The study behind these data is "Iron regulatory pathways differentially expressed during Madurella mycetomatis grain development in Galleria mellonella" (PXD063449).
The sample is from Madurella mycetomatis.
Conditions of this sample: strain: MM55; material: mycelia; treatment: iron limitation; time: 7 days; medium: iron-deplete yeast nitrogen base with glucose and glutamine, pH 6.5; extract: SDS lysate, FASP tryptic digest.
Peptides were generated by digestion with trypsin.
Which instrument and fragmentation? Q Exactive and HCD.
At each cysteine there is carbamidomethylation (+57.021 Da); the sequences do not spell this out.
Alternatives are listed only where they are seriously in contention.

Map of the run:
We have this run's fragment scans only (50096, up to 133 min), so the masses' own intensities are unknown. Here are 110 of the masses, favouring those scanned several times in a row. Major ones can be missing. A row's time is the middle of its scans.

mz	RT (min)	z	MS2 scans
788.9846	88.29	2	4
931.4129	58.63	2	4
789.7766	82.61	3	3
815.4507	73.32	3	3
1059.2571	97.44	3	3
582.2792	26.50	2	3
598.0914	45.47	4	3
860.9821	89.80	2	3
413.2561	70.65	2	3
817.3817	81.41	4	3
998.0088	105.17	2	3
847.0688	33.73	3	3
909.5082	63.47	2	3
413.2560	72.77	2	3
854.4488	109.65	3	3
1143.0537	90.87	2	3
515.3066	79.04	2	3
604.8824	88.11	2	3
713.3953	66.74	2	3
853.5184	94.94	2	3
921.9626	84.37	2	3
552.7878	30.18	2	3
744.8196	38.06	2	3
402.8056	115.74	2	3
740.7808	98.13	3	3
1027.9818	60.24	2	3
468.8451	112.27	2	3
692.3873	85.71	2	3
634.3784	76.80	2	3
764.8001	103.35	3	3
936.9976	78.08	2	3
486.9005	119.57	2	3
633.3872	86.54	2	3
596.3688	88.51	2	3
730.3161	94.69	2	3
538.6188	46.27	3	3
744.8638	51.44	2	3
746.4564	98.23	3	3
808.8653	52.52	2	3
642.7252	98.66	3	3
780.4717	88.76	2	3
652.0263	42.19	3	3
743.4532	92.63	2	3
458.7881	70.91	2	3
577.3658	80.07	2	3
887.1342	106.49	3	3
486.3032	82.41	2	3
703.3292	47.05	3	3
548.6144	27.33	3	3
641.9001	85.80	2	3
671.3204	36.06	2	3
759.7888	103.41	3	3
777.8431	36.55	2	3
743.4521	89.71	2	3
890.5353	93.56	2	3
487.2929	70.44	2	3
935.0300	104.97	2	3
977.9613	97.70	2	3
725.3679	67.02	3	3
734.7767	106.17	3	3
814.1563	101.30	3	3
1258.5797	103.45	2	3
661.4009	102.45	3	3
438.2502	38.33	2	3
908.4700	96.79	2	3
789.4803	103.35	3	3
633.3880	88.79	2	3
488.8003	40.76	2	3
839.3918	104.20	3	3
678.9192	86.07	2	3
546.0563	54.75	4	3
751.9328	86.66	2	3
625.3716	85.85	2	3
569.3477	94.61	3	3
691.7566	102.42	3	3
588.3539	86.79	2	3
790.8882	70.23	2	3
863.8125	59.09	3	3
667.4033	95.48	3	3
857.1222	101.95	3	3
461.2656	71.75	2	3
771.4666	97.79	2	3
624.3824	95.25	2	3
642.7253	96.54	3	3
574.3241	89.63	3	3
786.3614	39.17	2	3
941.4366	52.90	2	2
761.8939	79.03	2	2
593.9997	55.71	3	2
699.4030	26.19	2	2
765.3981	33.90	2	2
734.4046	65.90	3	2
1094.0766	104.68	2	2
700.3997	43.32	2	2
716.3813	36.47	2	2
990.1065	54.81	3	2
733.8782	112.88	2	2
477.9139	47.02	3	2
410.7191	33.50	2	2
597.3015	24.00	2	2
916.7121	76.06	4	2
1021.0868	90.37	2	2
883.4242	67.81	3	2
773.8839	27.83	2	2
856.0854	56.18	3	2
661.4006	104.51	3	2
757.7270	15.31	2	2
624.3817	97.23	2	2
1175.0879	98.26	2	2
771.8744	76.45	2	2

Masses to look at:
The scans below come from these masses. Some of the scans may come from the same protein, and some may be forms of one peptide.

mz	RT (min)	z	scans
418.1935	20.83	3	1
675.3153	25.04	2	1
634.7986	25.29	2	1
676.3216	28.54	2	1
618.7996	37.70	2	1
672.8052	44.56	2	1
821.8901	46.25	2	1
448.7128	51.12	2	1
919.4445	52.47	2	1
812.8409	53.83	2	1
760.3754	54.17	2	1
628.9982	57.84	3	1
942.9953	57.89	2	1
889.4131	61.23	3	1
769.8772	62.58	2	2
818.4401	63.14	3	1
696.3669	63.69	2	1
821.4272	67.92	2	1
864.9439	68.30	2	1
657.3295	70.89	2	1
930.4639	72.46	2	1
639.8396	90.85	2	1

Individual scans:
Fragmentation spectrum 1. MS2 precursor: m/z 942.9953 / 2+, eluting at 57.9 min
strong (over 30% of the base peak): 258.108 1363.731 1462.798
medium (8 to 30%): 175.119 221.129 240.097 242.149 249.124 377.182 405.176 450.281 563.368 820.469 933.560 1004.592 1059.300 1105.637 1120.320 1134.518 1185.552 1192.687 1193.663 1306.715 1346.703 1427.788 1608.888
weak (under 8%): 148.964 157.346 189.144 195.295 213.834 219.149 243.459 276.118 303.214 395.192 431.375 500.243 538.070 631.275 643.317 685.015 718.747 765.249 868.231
Sequences that fit: {"SSTFVGNSTAIQELFKR": "99%"}
Protein: Tubulin beta chain (MMYC01_208387, A0A175W1F8)
Peak annotations: y1 175.119, internal TF-CO 221.129, internal IQ 242.149, internal TF 249.124, b3-H2O 258.108, b3 276.118, y2 303.214, b4-H2O 405.176, y3 450.281, y4 563.368, y6 820.469, y7 933.560, y8 1004.592, y9 1105.637, y10 1192.687, y11 1306.715, y12-NH3 1346.703, y12 1363.731, y13 1462.798

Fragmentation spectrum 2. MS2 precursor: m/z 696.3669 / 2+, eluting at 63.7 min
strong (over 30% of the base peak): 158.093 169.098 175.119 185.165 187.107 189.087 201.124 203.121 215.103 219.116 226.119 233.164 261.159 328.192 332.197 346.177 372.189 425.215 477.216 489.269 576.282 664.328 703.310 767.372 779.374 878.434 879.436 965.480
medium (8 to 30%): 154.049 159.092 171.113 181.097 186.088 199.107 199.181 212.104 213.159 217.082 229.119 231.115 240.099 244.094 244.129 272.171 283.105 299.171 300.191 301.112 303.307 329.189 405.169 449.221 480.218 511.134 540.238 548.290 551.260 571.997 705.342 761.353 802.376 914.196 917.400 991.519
Sequences that fit: {"VDIVPTFMVENK": "80%"}
Protein: Actin-related protein 4 (MMYC01_208515, A0A175VW25), if the peptide is right
Peak annotations: a2 187.107, b2 215.103, y2-NH3 244.129, y2 261.159, a3 300.191, b3 328.192, internal PTF 346.177, y3-H2O 372.189, internal PTFM 477.216, y4 489.269, y6 767.372, y8 965.480

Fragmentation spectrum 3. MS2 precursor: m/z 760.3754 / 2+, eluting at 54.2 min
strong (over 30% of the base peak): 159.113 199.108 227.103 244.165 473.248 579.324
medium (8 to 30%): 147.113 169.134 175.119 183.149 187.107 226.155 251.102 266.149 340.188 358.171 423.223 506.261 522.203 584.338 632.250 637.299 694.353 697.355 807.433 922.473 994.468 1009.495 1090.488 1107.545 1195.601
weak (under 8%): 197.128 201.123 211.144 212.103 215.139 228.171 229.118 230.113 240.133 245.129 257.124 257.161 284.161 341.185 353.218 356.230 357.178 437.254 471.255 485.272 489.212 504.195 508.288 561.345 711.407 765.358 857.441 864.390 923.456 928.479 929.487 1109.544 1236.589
Sequences that fit: {"SVPELTQQMFDPK": "99%"}
Protein: Tubulin beta chain (MMYC01_208387, A0A175W1F8)
Peak annotations: y1 147.113, a2 159.113, b2 187.107, y2-H2O 226.155, y2 244.165, b3-H2O 266.149, b3 284.161, internal PEL 340.188, y3-H2O 341.185, internal TQQ 358.171, internal LTQQ 471.255, internal TQQM 489.212, y4 506.261, internal QMFD 522.203, y5 637.299, internal PELTQQ 697.355, y6 765.358, y8 994.468, y9 1107.545, y10 1236.589

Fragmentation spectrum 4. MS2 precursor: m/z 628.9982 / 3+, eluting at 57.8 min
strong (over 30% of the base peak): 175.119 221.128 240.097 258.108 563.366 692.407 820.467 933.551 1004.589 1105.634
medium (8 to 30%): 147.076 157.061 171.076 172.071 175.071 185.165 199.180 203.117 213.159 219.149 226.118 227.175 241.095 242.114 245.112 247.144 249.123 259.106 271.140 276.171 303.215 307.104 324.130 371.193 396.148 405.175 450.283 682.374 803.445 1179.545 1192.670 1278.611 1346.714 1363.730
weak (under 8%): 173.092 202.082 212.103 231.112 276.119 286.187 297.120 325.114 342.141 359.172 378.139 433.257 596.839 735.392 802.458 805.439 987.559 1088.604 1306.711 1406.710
Same neutral mass as scan 1, in a different charge state and at about the same time. Shared peaks include that scan's y4, y6, y7, y8, y9, y10, y11 and y12.
Sequences that fit: {"SSTFVGNSTAIQELFKR": "99%"}
Protein: Tubulin beta chain (MMYC01_208387, A0A175W1F8)
Peak annotations: a2 147.076, b2-H2O 157.061, internal GN 172.071, internal TA 173.092, b2 175.071, y1 175.119, internal NS 202.082, internal FV-CO 219.149, internal TF-CO 221.128, internal TF-H2O 231.112, internal FV 247.144, internal TF 249.123, b3-H2O 258.108, internal VGN 271.140, b3 276.119, internal FK 276.171, y2-NH3 286.187, y2 303.215, internal IQE 371.193, b4-H2O 405.175, y3-NH3 433.257, y3 450.283, y4 563.366, y10++ 596.839, y12++ 682.374, y5 692.407, y6-H2O 802.458, y6-NH3 803.445, y14++ 805.439, y6 820.467, y7 933.551, y8-NH3 987.559, y8 1004.589, y9-NH3 1088.604, y9 1105.634, y10 1192.670, y11 1306.711, y12-NH3 1346.714, y12 1363.730

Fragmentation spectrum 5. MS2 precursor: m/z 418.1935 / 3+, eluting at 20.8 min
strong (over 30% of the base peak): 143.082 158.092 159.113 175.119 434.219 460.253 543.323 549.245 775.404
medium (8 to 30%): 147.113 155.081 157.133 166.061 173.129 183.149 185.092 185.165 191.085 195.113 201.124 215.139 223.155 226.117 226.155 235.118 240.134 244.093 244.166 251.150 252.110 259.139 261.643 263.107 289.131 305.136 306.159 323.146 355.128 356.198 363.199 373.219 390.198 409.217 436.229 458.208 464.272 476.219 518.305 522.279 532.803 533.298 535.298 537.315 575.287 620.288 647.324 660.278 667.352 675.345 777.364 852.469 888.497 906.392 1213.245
Sequences that fit: {"SMKEVEDQMR": "99%"}
Protein: Tubulin beta chain (MMYC01_208387, A0A175W1F8)
Peak annotations: y1-NH3 158.092, y1 175.119, a2 191.085, y2-NH3 289.131, y2 306.159, y3 434.219, b4-H2O 458.208, b4 476.219, y4 549.245, b5 575.287, y5-H2O 660.278, y6 777.364, y7 906.392

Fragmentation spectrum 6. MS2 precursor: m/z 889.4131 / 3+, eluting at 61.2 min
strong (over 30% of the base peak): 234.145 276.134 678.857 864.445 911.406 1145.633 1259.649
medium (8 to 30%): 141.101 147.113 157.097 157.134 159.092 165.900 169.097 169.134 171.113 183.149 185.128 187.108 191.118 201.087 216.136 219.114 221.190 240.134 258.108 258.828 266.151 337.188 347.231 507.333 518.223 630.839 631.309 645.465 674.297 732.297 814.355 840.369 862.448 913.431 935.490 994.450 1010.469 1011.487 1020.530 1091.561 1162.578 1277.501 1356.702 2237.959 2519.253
Sequences that fit: {"VAEGMWDESAAYPPAAGTSEEAVLSK": "90%"}
Protein: Actin-related protein 4 (MMYC01_208515, A0A175VW25)
Peak annotations: y1 147.113, W immonium 159.092, b2 171.113, y2-H2O 216.136, y2 234.145, internal PAA 240.134, internal AEG 258.108, internal PPA 266.151, internal PPAA 337.188, y3 347.231, b6 674.297, y14++ 678.857, y8 862.448, y10 1020.530, y11 1091.561, y13 1259.649, y14 1356.702

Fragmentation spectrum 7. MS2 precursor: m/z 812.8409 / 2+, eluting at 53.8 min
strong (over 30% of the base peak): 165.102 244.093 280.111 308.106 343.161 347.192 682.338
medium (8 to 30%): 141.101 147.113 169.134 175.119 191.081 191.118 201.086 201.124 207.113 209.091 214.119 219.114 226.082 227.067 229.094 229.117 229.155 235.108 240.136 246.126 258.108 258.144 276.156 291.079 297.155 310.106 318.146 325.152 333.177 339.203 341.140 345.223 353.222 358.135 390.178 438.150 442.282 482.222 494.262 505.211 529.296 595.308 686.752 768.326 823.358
Sequences that fit: {"FCFNNEMSTFAEK": "99%"}
Protein: Protein ERP3 (MMYC01_210587, A0A175VNK4)
Peak annotations: y1 147.113, y2-H2O 258.144, y2 276.156, a2 280.111, b2 308.106, y3 347.192, internal NNE 358.135, y4 494.262, y5 595.308, y6 682.338

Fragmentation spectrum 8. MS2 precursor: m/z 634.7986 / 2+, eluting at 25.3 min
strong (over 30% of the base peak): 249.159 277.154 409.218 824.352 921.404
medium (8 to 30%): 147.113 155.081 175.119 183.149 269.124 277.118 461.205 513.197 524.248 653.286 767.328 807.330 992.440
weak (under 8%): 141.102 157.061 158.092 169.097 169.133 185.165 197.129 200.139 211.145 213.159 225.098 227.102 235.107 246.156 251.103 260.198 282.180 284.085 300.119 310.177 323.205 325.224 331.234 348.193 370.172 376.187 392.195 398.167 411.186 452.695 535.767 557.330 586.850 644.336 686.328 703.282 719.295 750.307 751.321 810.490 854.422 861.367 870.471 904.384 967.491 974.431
Sequences that fit: {"YLAPGNEDYAR": "99%"}
Protein: Actin-related protein 4 (MMYC01_208515, A0A175VW25)
Peak annotations: internal AP-CO 141.102, internal PG 155.081, y1-NH3 158.092, internal AP 169.097, y1 175.119, internal YA 235.107, y2 246.156, a2 249.159, internal PGN 269.124, b2 277.154, internal LAP 282.180, b3 348.193, y3-NH3 392.195, internal PGNE 398.167, y3 409.218, y8-NH3++ 452.695, y8++ 461.205, internal PGNED 513.197, y4 524.248, y5 653.286, y6-NH3 750.307, y6 767.328, y7-NH3 807.330, y7 824.352, y8-NH3 904.384, y8 921.404, y9-H2O 974.431, y9 992.440

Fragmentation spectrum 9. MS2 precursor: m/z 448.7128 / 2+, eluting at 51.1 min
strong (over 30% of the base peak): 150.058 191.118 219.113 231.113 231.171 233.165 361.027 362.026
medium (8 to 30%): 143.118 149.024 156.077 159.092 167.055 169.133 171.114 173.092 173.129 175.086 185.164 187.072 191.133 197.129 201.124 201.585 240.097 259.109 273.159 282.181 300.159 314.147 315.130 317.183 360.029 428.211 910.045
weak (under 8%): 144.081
Sequences that fit: {"IGEQFTAM": "95%"}
Protein: Tubulin beta chain (MMYC01_208387, A0A175W1F8)
Peak annotations: a2 143.118, y1 150.058, b2 171.114, b3 300.159, b4 428.211

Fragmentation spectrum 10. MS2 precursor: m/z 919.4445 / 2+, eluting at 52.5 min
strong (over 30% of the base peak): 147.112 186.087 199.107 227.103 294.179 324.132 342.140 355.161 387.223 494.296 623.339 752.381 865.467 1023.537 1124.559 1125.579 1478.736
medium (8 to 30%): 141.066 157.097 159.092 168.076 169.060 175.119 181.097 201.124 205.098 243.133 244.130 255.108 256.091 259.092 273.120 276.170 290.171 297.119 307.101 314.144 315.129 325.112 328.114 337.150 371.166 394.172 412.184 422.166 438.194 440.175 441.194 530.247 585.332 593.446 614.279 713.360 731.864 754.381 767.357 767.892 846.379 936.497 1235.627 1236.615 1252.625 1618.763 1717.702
Sequences that fit: {"QGSSPEQTSALEESLFK": "99%"}
Protein: Protein ERP3 (MMYC01_210587, A0A175VNK4)
Peak annotations: y1 147.112, b2-H2O 168.076, b2-NH3 169.060, b2 186.087, b3-H2O 255.108, b3-NH3 256.091, b3 273.120, y2-H2O 276.170, y2 294.179, internal PEQ-H2O 337.150, b4-H2O 342.140, internal PEQ 355.161, b5-NH3 440.175, y4 494.296, internal PEQTSA 614.279, y5 623.339, y6 752.381, y7 865.467, y8 936.497, y9 1023.537, y11-NH3 1235.627, y13 1478.736

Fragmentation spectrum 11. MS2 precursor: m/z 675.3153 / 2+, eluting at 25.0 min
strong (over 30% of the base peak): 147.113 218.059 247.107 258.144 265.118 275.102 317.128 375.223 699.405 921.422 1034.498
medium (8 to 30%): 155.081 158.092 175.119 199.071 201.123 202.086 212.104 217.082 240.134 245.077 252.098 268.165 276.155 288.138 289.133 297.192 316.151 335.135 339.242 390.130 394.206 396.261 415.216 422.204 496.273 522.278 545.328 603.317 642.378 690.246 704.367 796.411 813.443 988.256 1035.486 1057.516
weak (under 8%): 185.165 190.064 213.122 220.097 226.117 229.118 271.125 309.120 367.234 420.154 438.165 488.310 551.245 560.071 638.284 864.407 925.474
Sequences that fit: {"EYDENGPGIVEK": "99%"}
Protein: Actin-related protein 4 (MMYC01_208515, A0A175VW25)
Peak annotations: y1 147.113, internal GPG 212.104, y2-H2O 258.144, a2 265.118, internal PGI 268.165, b2-H2O 275.102, y2 276.155, internal PGIV 367.234, y3 375.223, b3-H2O 390.130, y4 488.310, internal PGIVE 496.273, y5 545.328, y6 642.378, y7 699.405, y8-NH3 796.411, y8 813.443, y10 1057.516

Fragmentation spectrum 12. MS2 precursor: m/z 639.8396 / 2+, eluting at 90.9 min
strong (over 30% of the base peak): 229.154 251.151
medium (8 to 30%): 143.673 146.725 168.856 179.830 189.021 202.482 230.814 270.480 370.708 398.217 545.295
Sequences that fit: {"LHFFMVGFAPL": "75%"}
Protein: Tubulin beta chain (MMYC01_208387, A0A175W1F8), if the peptide is right
Peak annotations: y2 229.154, b2 251.151, b3 398.217, b4 545.295

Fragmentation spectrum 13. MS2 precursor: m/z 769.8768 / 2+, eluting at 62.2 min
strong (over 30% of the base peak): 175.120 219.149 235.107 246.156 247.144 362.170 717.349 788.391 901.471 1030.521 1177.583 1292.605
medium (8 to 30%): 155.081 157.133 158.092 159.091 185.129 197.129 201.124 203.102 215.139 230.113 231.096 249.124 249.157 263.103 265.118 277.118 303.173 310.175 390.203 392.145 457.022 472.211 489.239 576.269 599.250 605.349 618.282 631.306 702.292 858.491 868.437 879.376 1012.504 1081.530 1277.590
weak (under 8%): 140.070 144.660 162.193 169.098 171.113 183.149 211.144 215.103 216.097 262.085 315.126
Sequences that fit: {"FVDFEIAVENEAR": "99%"}
Protein: Protein ERP3 (MMYC01_210587, A0A175VNK4)
Peak annotations: internal IA-CO 157.133, y1-NH3 158.092, internal AV 171.113, y1 175.120, internal IA 185.129, internal VD 215.103, a2 219.149, internal DF-CO 235.107, y2 246.156, b2 247.144, internal FE-CO 249.124, internal DF 263.103, internal FE 277.118, b3 362.170, internal FEI 390.203, internal DFE 392.145, y4-NH3 472.211, y4 489.239, y5 618.282, y6 717.349, y7 788.391, y8 901.471, y9-H2O 1012.504, y9 1030.521, y10 1177.583, y11 1292.605

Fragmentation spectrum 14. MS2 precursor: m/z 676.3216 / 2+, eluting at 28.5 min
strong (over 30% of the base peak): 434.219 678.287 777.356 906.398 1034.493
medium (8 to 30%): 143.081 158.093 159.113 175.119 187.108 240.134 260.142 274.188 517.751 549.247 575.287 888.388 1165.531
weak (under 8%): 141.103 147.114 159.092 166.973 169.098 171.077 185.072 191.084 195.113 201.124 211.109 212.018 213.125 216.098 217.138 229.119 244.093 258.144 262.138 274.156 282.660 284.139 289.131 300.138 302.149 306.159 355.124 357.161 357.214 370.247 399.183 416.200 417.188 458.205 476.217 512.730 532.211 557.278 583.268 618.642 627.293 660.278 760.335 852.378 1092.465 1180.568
Relative to scan 5, this peptide measures about 99.07 Da heavier. Shared peaks include that scan's y1, y2, y3, y4, y6 and y7. Shifted by that mass: that scan's b4 to 575.287 (b5 here).
Sequences that fit: {"VSMKEVEDQMR": "99%"}
Protein: Tubulin beta chain (MMYC01_208387, A0A175W1F8)
Peak annotations: y1-NH3 158.093, a2 159.113, b2-H2O 169.098, y1 175.119, b2 187.108, internal EV-CO 201.124, internal EV-H2O 211.109, internal DQ-CO 216.098, internal EV 229.119, internal KE-H2O 240.134, internal DQ 244.093, internal KE 258.144, internal MK 260.142, y2-NH3 289.131, b3-H2O 300.138, y2 306.159, internal KEV 357.214, y3-NH3 417.188, y3 434.219, internal SMKE 476.217, y8++ 517.751, y4 549.247, b5-H2O 557.278, b5 575.287, y9++ 583.268, y5-H2O 660.278, y5 678.287, y6-NH3 760.335, y6 777.356, y7-H2O 888.388, y7 906.398, y8 1034.493, y9 1165.531

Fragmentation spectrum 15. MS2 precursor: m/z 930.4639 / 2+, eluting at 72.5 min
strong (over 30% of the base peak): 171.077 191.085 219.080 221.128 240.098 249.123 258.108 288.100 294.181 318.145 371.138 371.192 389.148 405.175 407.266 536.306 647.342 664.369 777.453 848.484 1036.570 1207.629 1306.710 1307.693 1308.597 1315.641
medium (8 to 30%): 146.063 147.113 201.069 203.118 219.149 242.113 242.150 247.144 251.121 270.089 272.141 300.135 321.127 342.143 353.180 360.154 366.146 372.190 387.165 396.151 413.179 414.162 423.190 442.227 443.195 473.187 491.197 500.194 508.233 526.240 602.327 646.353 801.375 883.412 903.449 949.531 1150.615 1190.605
Sequences that fit: {"MSSTFVGNSTAIQELFK": "99%"}
Protein: Tubulin beta chain (MMYC01_208387, A0A175W1F8)
Peak annotations: y1 147.113, a2 191.085, b2-H2O 201.069, b2 219.080, internal FV-CO 219.149, internal TF-CO 221.128, internal QE-H2O 240.098, internal IQ 242.150, internal FV 247.144, internal TF 249.123, internal QE 258.108, b3-H2O 288.100, y2 294.181, internal IQE-H2O 353.180, internal GNST 360.154, internal IQE 371.192, b4-H2O 389.148, y3 407.266, internal SSTF 423.190, internal AIQE 442.227, y4 536.306, y5-H2O 646.353, y5-NH3 647.342, y5 664.369, y6 777.453, y7 848.484, y8 949.531, y9 1036.570, y10 1150.615, y11-NH3 1190.605, y11 1207.629, y12 1306.710

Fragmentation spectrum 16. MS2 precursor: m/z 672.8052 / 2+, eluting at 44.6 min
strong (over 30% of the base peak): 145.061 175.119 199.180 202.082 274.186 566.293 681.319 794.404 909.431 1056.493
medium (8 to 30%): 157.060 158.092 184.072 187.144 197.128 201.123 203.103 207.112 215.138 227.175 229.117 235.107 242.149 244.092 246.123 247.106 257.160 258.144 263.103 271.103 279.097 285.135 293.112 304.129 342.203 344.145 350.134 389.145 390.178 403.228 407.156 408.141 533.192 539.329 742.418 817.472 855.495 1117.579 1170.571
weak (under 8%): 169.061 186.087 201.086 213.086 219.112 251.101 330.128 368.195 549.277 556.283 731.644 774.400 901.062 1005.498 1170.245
Sequences that fit: {"SGGSFDIDYEVR": "99%"}
Protein: Protein ERP3 (MMYC01_210587, A0A175VNK4)
Peak annotations: b2 145.061, y1-NH3 158.092, y1 175.119, b3-H2O 184.072, internal DI-CO 201.123, b3 202.082, internal SF-CO 207.112, internal DI 229.117, internal SF 235.107, internal DY-CO 251.101, y2-NH3 257.160, internal FD 263.103, b4-H2O 271.103, y2 274.186, internal DY 279.097, internal YE 293.112, internal DID 344.145, internal SFD 350.134, y3 403.228, internal GSFD 407.156, internal DYE 408.141, y4 566.293, y5 681.319, y6 794.404, y7 909.431, y8 1056.493

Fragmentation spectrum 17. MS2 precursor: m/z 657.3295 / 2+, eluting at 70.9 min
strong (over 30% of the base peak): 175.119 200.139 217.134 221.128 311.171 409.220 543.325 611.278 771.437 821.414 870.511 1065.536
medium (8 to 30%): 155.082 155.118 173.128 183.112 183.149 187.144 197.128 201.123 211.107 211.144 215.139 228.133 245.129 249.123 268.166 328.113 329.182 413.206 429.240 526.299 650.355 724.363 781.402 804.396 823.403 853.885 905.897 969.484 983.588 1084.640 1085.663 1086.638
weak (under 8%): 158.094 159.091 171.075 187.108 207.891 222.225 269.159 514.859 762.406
Sequences that fit: {"TFPFPISDSFR": "99%"}
Protein: Actin-related protein 4 (MMYC01_208515, A0A175VW25)
Peak annotations: y1-NH3 158.094, y1 175.119, a2 221.128, b2 249.123, y3 409.220, y5 611.278, y6 724.363, y7-NH3 804.396, y7 821.414, y9 1065.536

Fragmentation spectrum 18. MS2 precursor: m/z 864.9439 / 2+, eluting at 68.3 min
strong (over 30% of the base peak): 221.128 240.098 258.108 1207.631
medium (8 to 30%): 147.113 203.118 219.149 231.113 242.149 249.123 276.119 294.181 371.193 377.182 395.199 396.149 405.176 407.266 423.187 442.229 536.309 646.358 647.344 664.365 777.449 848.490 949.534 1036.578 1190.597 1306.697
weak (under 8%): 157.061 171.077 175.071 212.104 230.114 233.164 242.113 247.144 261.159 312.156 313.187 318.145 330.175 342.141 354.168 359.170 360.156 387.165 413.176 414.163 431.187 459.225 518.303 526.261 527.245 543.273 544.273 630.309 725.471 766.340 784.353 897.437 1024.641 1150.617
Compared with scan 15, the neutral mass is about 131.04 Da lighter. Recurring here: scan 15's y5, y6, y7, y8, y9, y10, y11 and y12.
Sequences that fit: {"SSTFVGNSTAIQELFK": "99%"}
Protein: Tubulin beta chain (MMYC01_208387, A0A175W1F8)
Peak annotations: y1 147.113, b2-H2O 157.061, b2 175.071, internal FV-CO 219.149, internal TF-CO 221.128, internal TF-H2O 231.113, internal LF-CO 233.164, internal IQ 242.149, internal FV 247.144, internal TF 249.123, b3-H2O 258.108, internal LF 261.159, b3 276.119, y2 294.181, internal AIQ 313.187, internal IQE 371.193, b4-H2O 405.176, y3 407.266, b4 423.187, internal AIQE 442.229, y4-H2O 518.303, y4 536.309, y5-H2O 646.358, y5-NH3 647.344, y5 664.365, y6 777.449, y7 848.490, y8 949.534, y9 1036.578, y10 1150.617, y11-NH3 1190.597, y11 1207.631, y12 1306.697

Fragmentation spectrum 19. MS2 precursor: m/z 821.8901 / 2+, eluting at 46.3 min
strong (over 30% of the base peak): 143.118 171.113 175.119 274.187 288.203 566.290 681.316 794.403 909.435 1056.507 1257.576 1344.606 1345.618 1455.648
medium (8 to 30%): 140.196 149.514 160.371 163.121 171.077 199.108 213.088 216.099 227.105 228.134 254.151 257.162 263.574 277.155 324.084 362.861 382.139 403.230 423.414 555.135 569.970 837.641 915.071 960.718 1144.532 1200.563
Compared with scan 16, this peptide measures about 298.17 Da heavier. Recurring here: scan 16's y1, y2, y3, y4, y5, y6, y7 and y8.
Sequences that fit: {"AVQSGGSFDIDYEVR": "99%"}
Protein: Protein ERP3 (MMYC01_210587, A0A175VNK4)
Peak annotations: a2 143.118, b2 171.113, y1 175.119, internal QS 216.099, internal VQ 228.134, y2-NH3 257.162, y2 274.187, y3 403.230, y4 566.290, y5 681.316, y6 794.403, y7 909.435, y8 1056.507, y10 1200.563, y11 1257.576, y12 1344.606, y12 iso1 1345.618, y13-NH3 1455.648

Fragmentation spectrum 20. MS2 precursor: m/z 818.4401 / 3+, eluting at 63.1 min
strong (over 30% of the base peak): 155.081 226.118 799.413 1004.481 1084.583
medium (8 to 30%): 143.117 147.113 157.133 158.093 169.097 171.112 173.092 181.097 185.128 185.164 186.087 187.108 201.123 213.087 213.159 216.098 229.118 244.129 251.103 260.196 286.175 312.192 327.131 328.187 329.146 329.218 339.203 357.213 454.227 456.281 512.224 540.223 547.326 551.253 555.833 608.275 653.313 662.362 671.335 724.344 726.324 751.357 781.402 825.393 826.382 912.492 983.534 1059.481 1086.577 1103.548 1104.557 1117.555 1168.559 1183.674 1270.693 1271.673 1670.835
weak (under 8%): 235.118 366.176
Sequences that fit: {"ATALVLDVGGANTSVTAIHDGMVLK": "99%"}
Protein: Actin-related protein 4 (MMYC01_208515, A0A175VW25)
Peak annotations: y1 147.113, b2-H2O 155.081, internal AL-CO 157.133, internal AN-CO 158.093, internal SV-H2O 169.097, b2 173.092, internal AL 185.128, internal LV-CO 185.164, internal AN 186.087, internal SV 187.108, internal VT 201.123, internal LV 213.159, internal NT 216.098, b3-H2O 226.118, internal LD 229.118, b3 244.129, y2 260.196, internal TAL 286.175, internal VLD 328.187, internal DVGG 329.146, a4 329.218, b4-H2O 339.203, b4 357.213, internal IHD 366.176, b5 456.281, y5 547.326, y7-H2O 781.402, y7 799.413, y8 912.492, y9 983.534, y10 1084.583, y12 1270.693

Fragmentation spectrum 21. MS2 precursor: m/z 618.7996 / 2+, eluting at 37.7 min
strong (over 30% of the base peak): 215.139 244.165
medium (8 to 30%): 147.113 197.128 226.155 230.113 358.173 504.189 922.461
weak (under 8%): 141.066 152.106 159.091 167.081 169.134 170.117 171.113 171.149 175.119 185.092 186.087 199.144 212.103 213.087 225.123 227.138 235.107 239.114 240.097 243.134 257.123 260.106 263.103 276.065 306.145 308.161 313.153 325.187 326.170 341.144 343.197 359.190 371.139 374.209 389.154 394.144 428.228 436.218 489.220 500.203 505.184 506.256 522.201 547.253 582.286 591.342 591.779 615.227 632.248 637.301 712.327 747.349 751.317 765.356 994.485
Compared with scan 3, this peptide measures about 283.15 Da lighter. The peaks in common include scan 3's y1, y2, y4, y5 and y6.
Sequences that fit: {"ELTQQMFDPK": "99%"}
Protein: Tubulin beta chain (MMYC01_208387, A0A175W1F8)
Peak annotations: y1 147.113, internal DP-CO 185.092, internal TQ-H2O 212.103, internal DP 213.087, a2 215.139, b2-H2O 225.123, y2-H2O 226.155, y2-NH3 227.138, internal TQ 230.113, internal FD-CO 235.107, b2 243.134, y2 244.165, internal QQ 257.123, internal QM 260.106, internal FD 263.103, internal LTQ-H2O 325.187, b3-H2O 326.170, internal LTQ 343.197, internal TQQ 358.173, y3 359.190, internal MFD 394.144, y8-NH3++ 489.220, y4 506.256, internal QMFD 522.201, b5-H2O 582.286, y5 637.301, y6-H2O 747.349, y6 765.356

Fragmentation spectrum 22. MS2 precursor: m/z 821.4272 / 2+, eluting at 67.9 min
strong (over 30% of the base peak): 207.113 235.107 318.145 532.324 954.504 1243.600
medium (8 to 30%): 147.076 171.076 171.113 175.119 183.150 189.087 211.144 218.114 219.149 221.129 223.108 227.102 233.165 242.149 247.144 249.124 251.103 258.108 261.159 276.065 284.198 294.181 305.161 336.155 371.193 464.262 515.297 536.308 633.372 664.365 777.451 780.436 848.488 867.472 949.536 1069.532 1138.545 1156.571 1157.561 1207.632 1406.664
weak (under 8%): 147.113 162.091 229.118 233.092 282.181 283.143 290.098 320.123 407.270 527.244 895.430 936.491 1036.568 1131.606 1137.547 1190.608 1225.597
Relative to scan 18, the neutral mass is about 87.03 Da lighter. Shared peaks include that scan's y2, y4, y5, y6, y7, y8, y9 and y11. Moved by the same mass: that scan's b3 to 189.087 (b2 here), b4 to 336.155 (b3 here).
Sequences that fit: {"STFVGNSTAIQELFK": "99%"}
Protein: Tubulin beta chain (MMYC01_208387, A0A175W1F8)
Peak annotations: y1 147.113, b2-H2O 171.076, b2 189.087, y2 294.181, b3-H2O 318.145, b3 336.155, internal IQE 371.193, y4 536.308, y5 664.365, y6 777.451, y7 848.488, y8 949.536, y9 1036.568, y11-NH3 1190.608, y11 1207.632

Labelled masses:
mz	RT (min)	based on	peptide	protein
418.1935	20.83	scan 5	SMKEVEDQMR	Tubulin beta chain (A0A175W1F8)
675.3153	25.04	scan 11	EYDENGPGIVEK	Actin-related protein 4 (A0A175VW25)
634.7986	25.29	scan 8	YLAPGNEDYAR	Actin-related protein 4 (A0A175VW25)
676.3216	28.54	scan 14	VSMKEVEDQMR	Tubulin beta chain (A0A175W1F8)
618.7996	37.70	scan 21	ELTQQMFDPK	Tubulin beta chain (A0A175W1F8)
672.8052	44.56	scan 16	SGGSFDIDYEVR	Protein ERP3 (A0A175VNK4)
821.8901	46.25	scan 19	AVQSGGSFDIDYEVR	Protein ERP3 (A0A175VNK4)
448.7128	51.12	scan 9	IGEQFTAM	Tubulin beta chain (A0A175W1F8)
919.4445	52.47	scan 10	QGSSPEQTSALEESLFK	Protein ERP3 (A0A175VNK4)
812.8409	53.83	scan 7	FCFNNEMSTFAEK	Protein ERP3 (A0A175VNK4)
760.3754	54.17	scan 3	SVPELTQQMFDPK	Tubulin beta chain (A0A175W1F8)
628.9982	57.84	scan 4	SSTFVGNSTAIQELFKR	Tubulin beta chain (A0A175W1F8)
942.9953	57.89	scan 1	SSTFVGNSTAIQELFKR	Tubulin beta chain (A0A175W1F8)
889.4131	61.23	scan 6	VAEGMWDESAAYPPAAGTSEEAVLSK	Actin-related protein 4 (A0A175VW25)
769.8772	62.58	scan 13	FVDFEIAVENEAR	Protein ERP3 (A0A175VNK4)
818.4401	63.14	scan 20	ATALVLDVGGANTSVTAIHDGMVLK	Actin-related protein 4 (A0A175VW25)
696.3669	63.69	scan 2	VDIVPTFMVENK (uncertain)	Actin-related protein 4 (A0A175VW25), if the peptide is right
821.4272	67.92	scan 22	STFVGNSTAIQELFK	Tubulin beta chain (A0A175W1F8)
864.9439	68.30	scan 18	SSTFVGNSTAIQELFK	Tubulin beta chain (A0A175W1F8)
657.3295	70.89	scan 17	TFPFPISDSFR	Actin-related protein 4 (A0A175VW25)
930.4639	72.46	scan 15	MSSTFVGNSTAIQELFK	Tubulin beta chain (A0A175W1F8)
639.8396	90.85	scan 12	LHFFMVGFAPL (uncertain)	Tubulin beta chain (A0A175W1F8), if the peptide is right

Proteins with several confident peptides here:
- Scans 1, 3, 4, 5, 9, 14, 15, 18, 21 and 22: 9 peptides of Tubulin beta chain (MMYC01_208387, A0A175W1F8). These scans cover residues 285-297, 321-331 and 363-388 of its 447 residues. Scan 12 may belong here too.
- Scans 6, 8, 11, 17 and 20: 5 peptides of Actin-related protein 4 (MMYC01_208515, A0A175VW25). These scans cover residues 191-215, 269-279, 304-314, 338-363 and 456-467 of its 470 residues. Scan 2 may belong here too.
- Scans 7, 10, 13, 16 and 19: 5 peptides of Protein ERP3 (MMYC01_210587, A0A175VNK4). These scans cover residues 51-65, 95-120 and 127-143 of its 210 residues.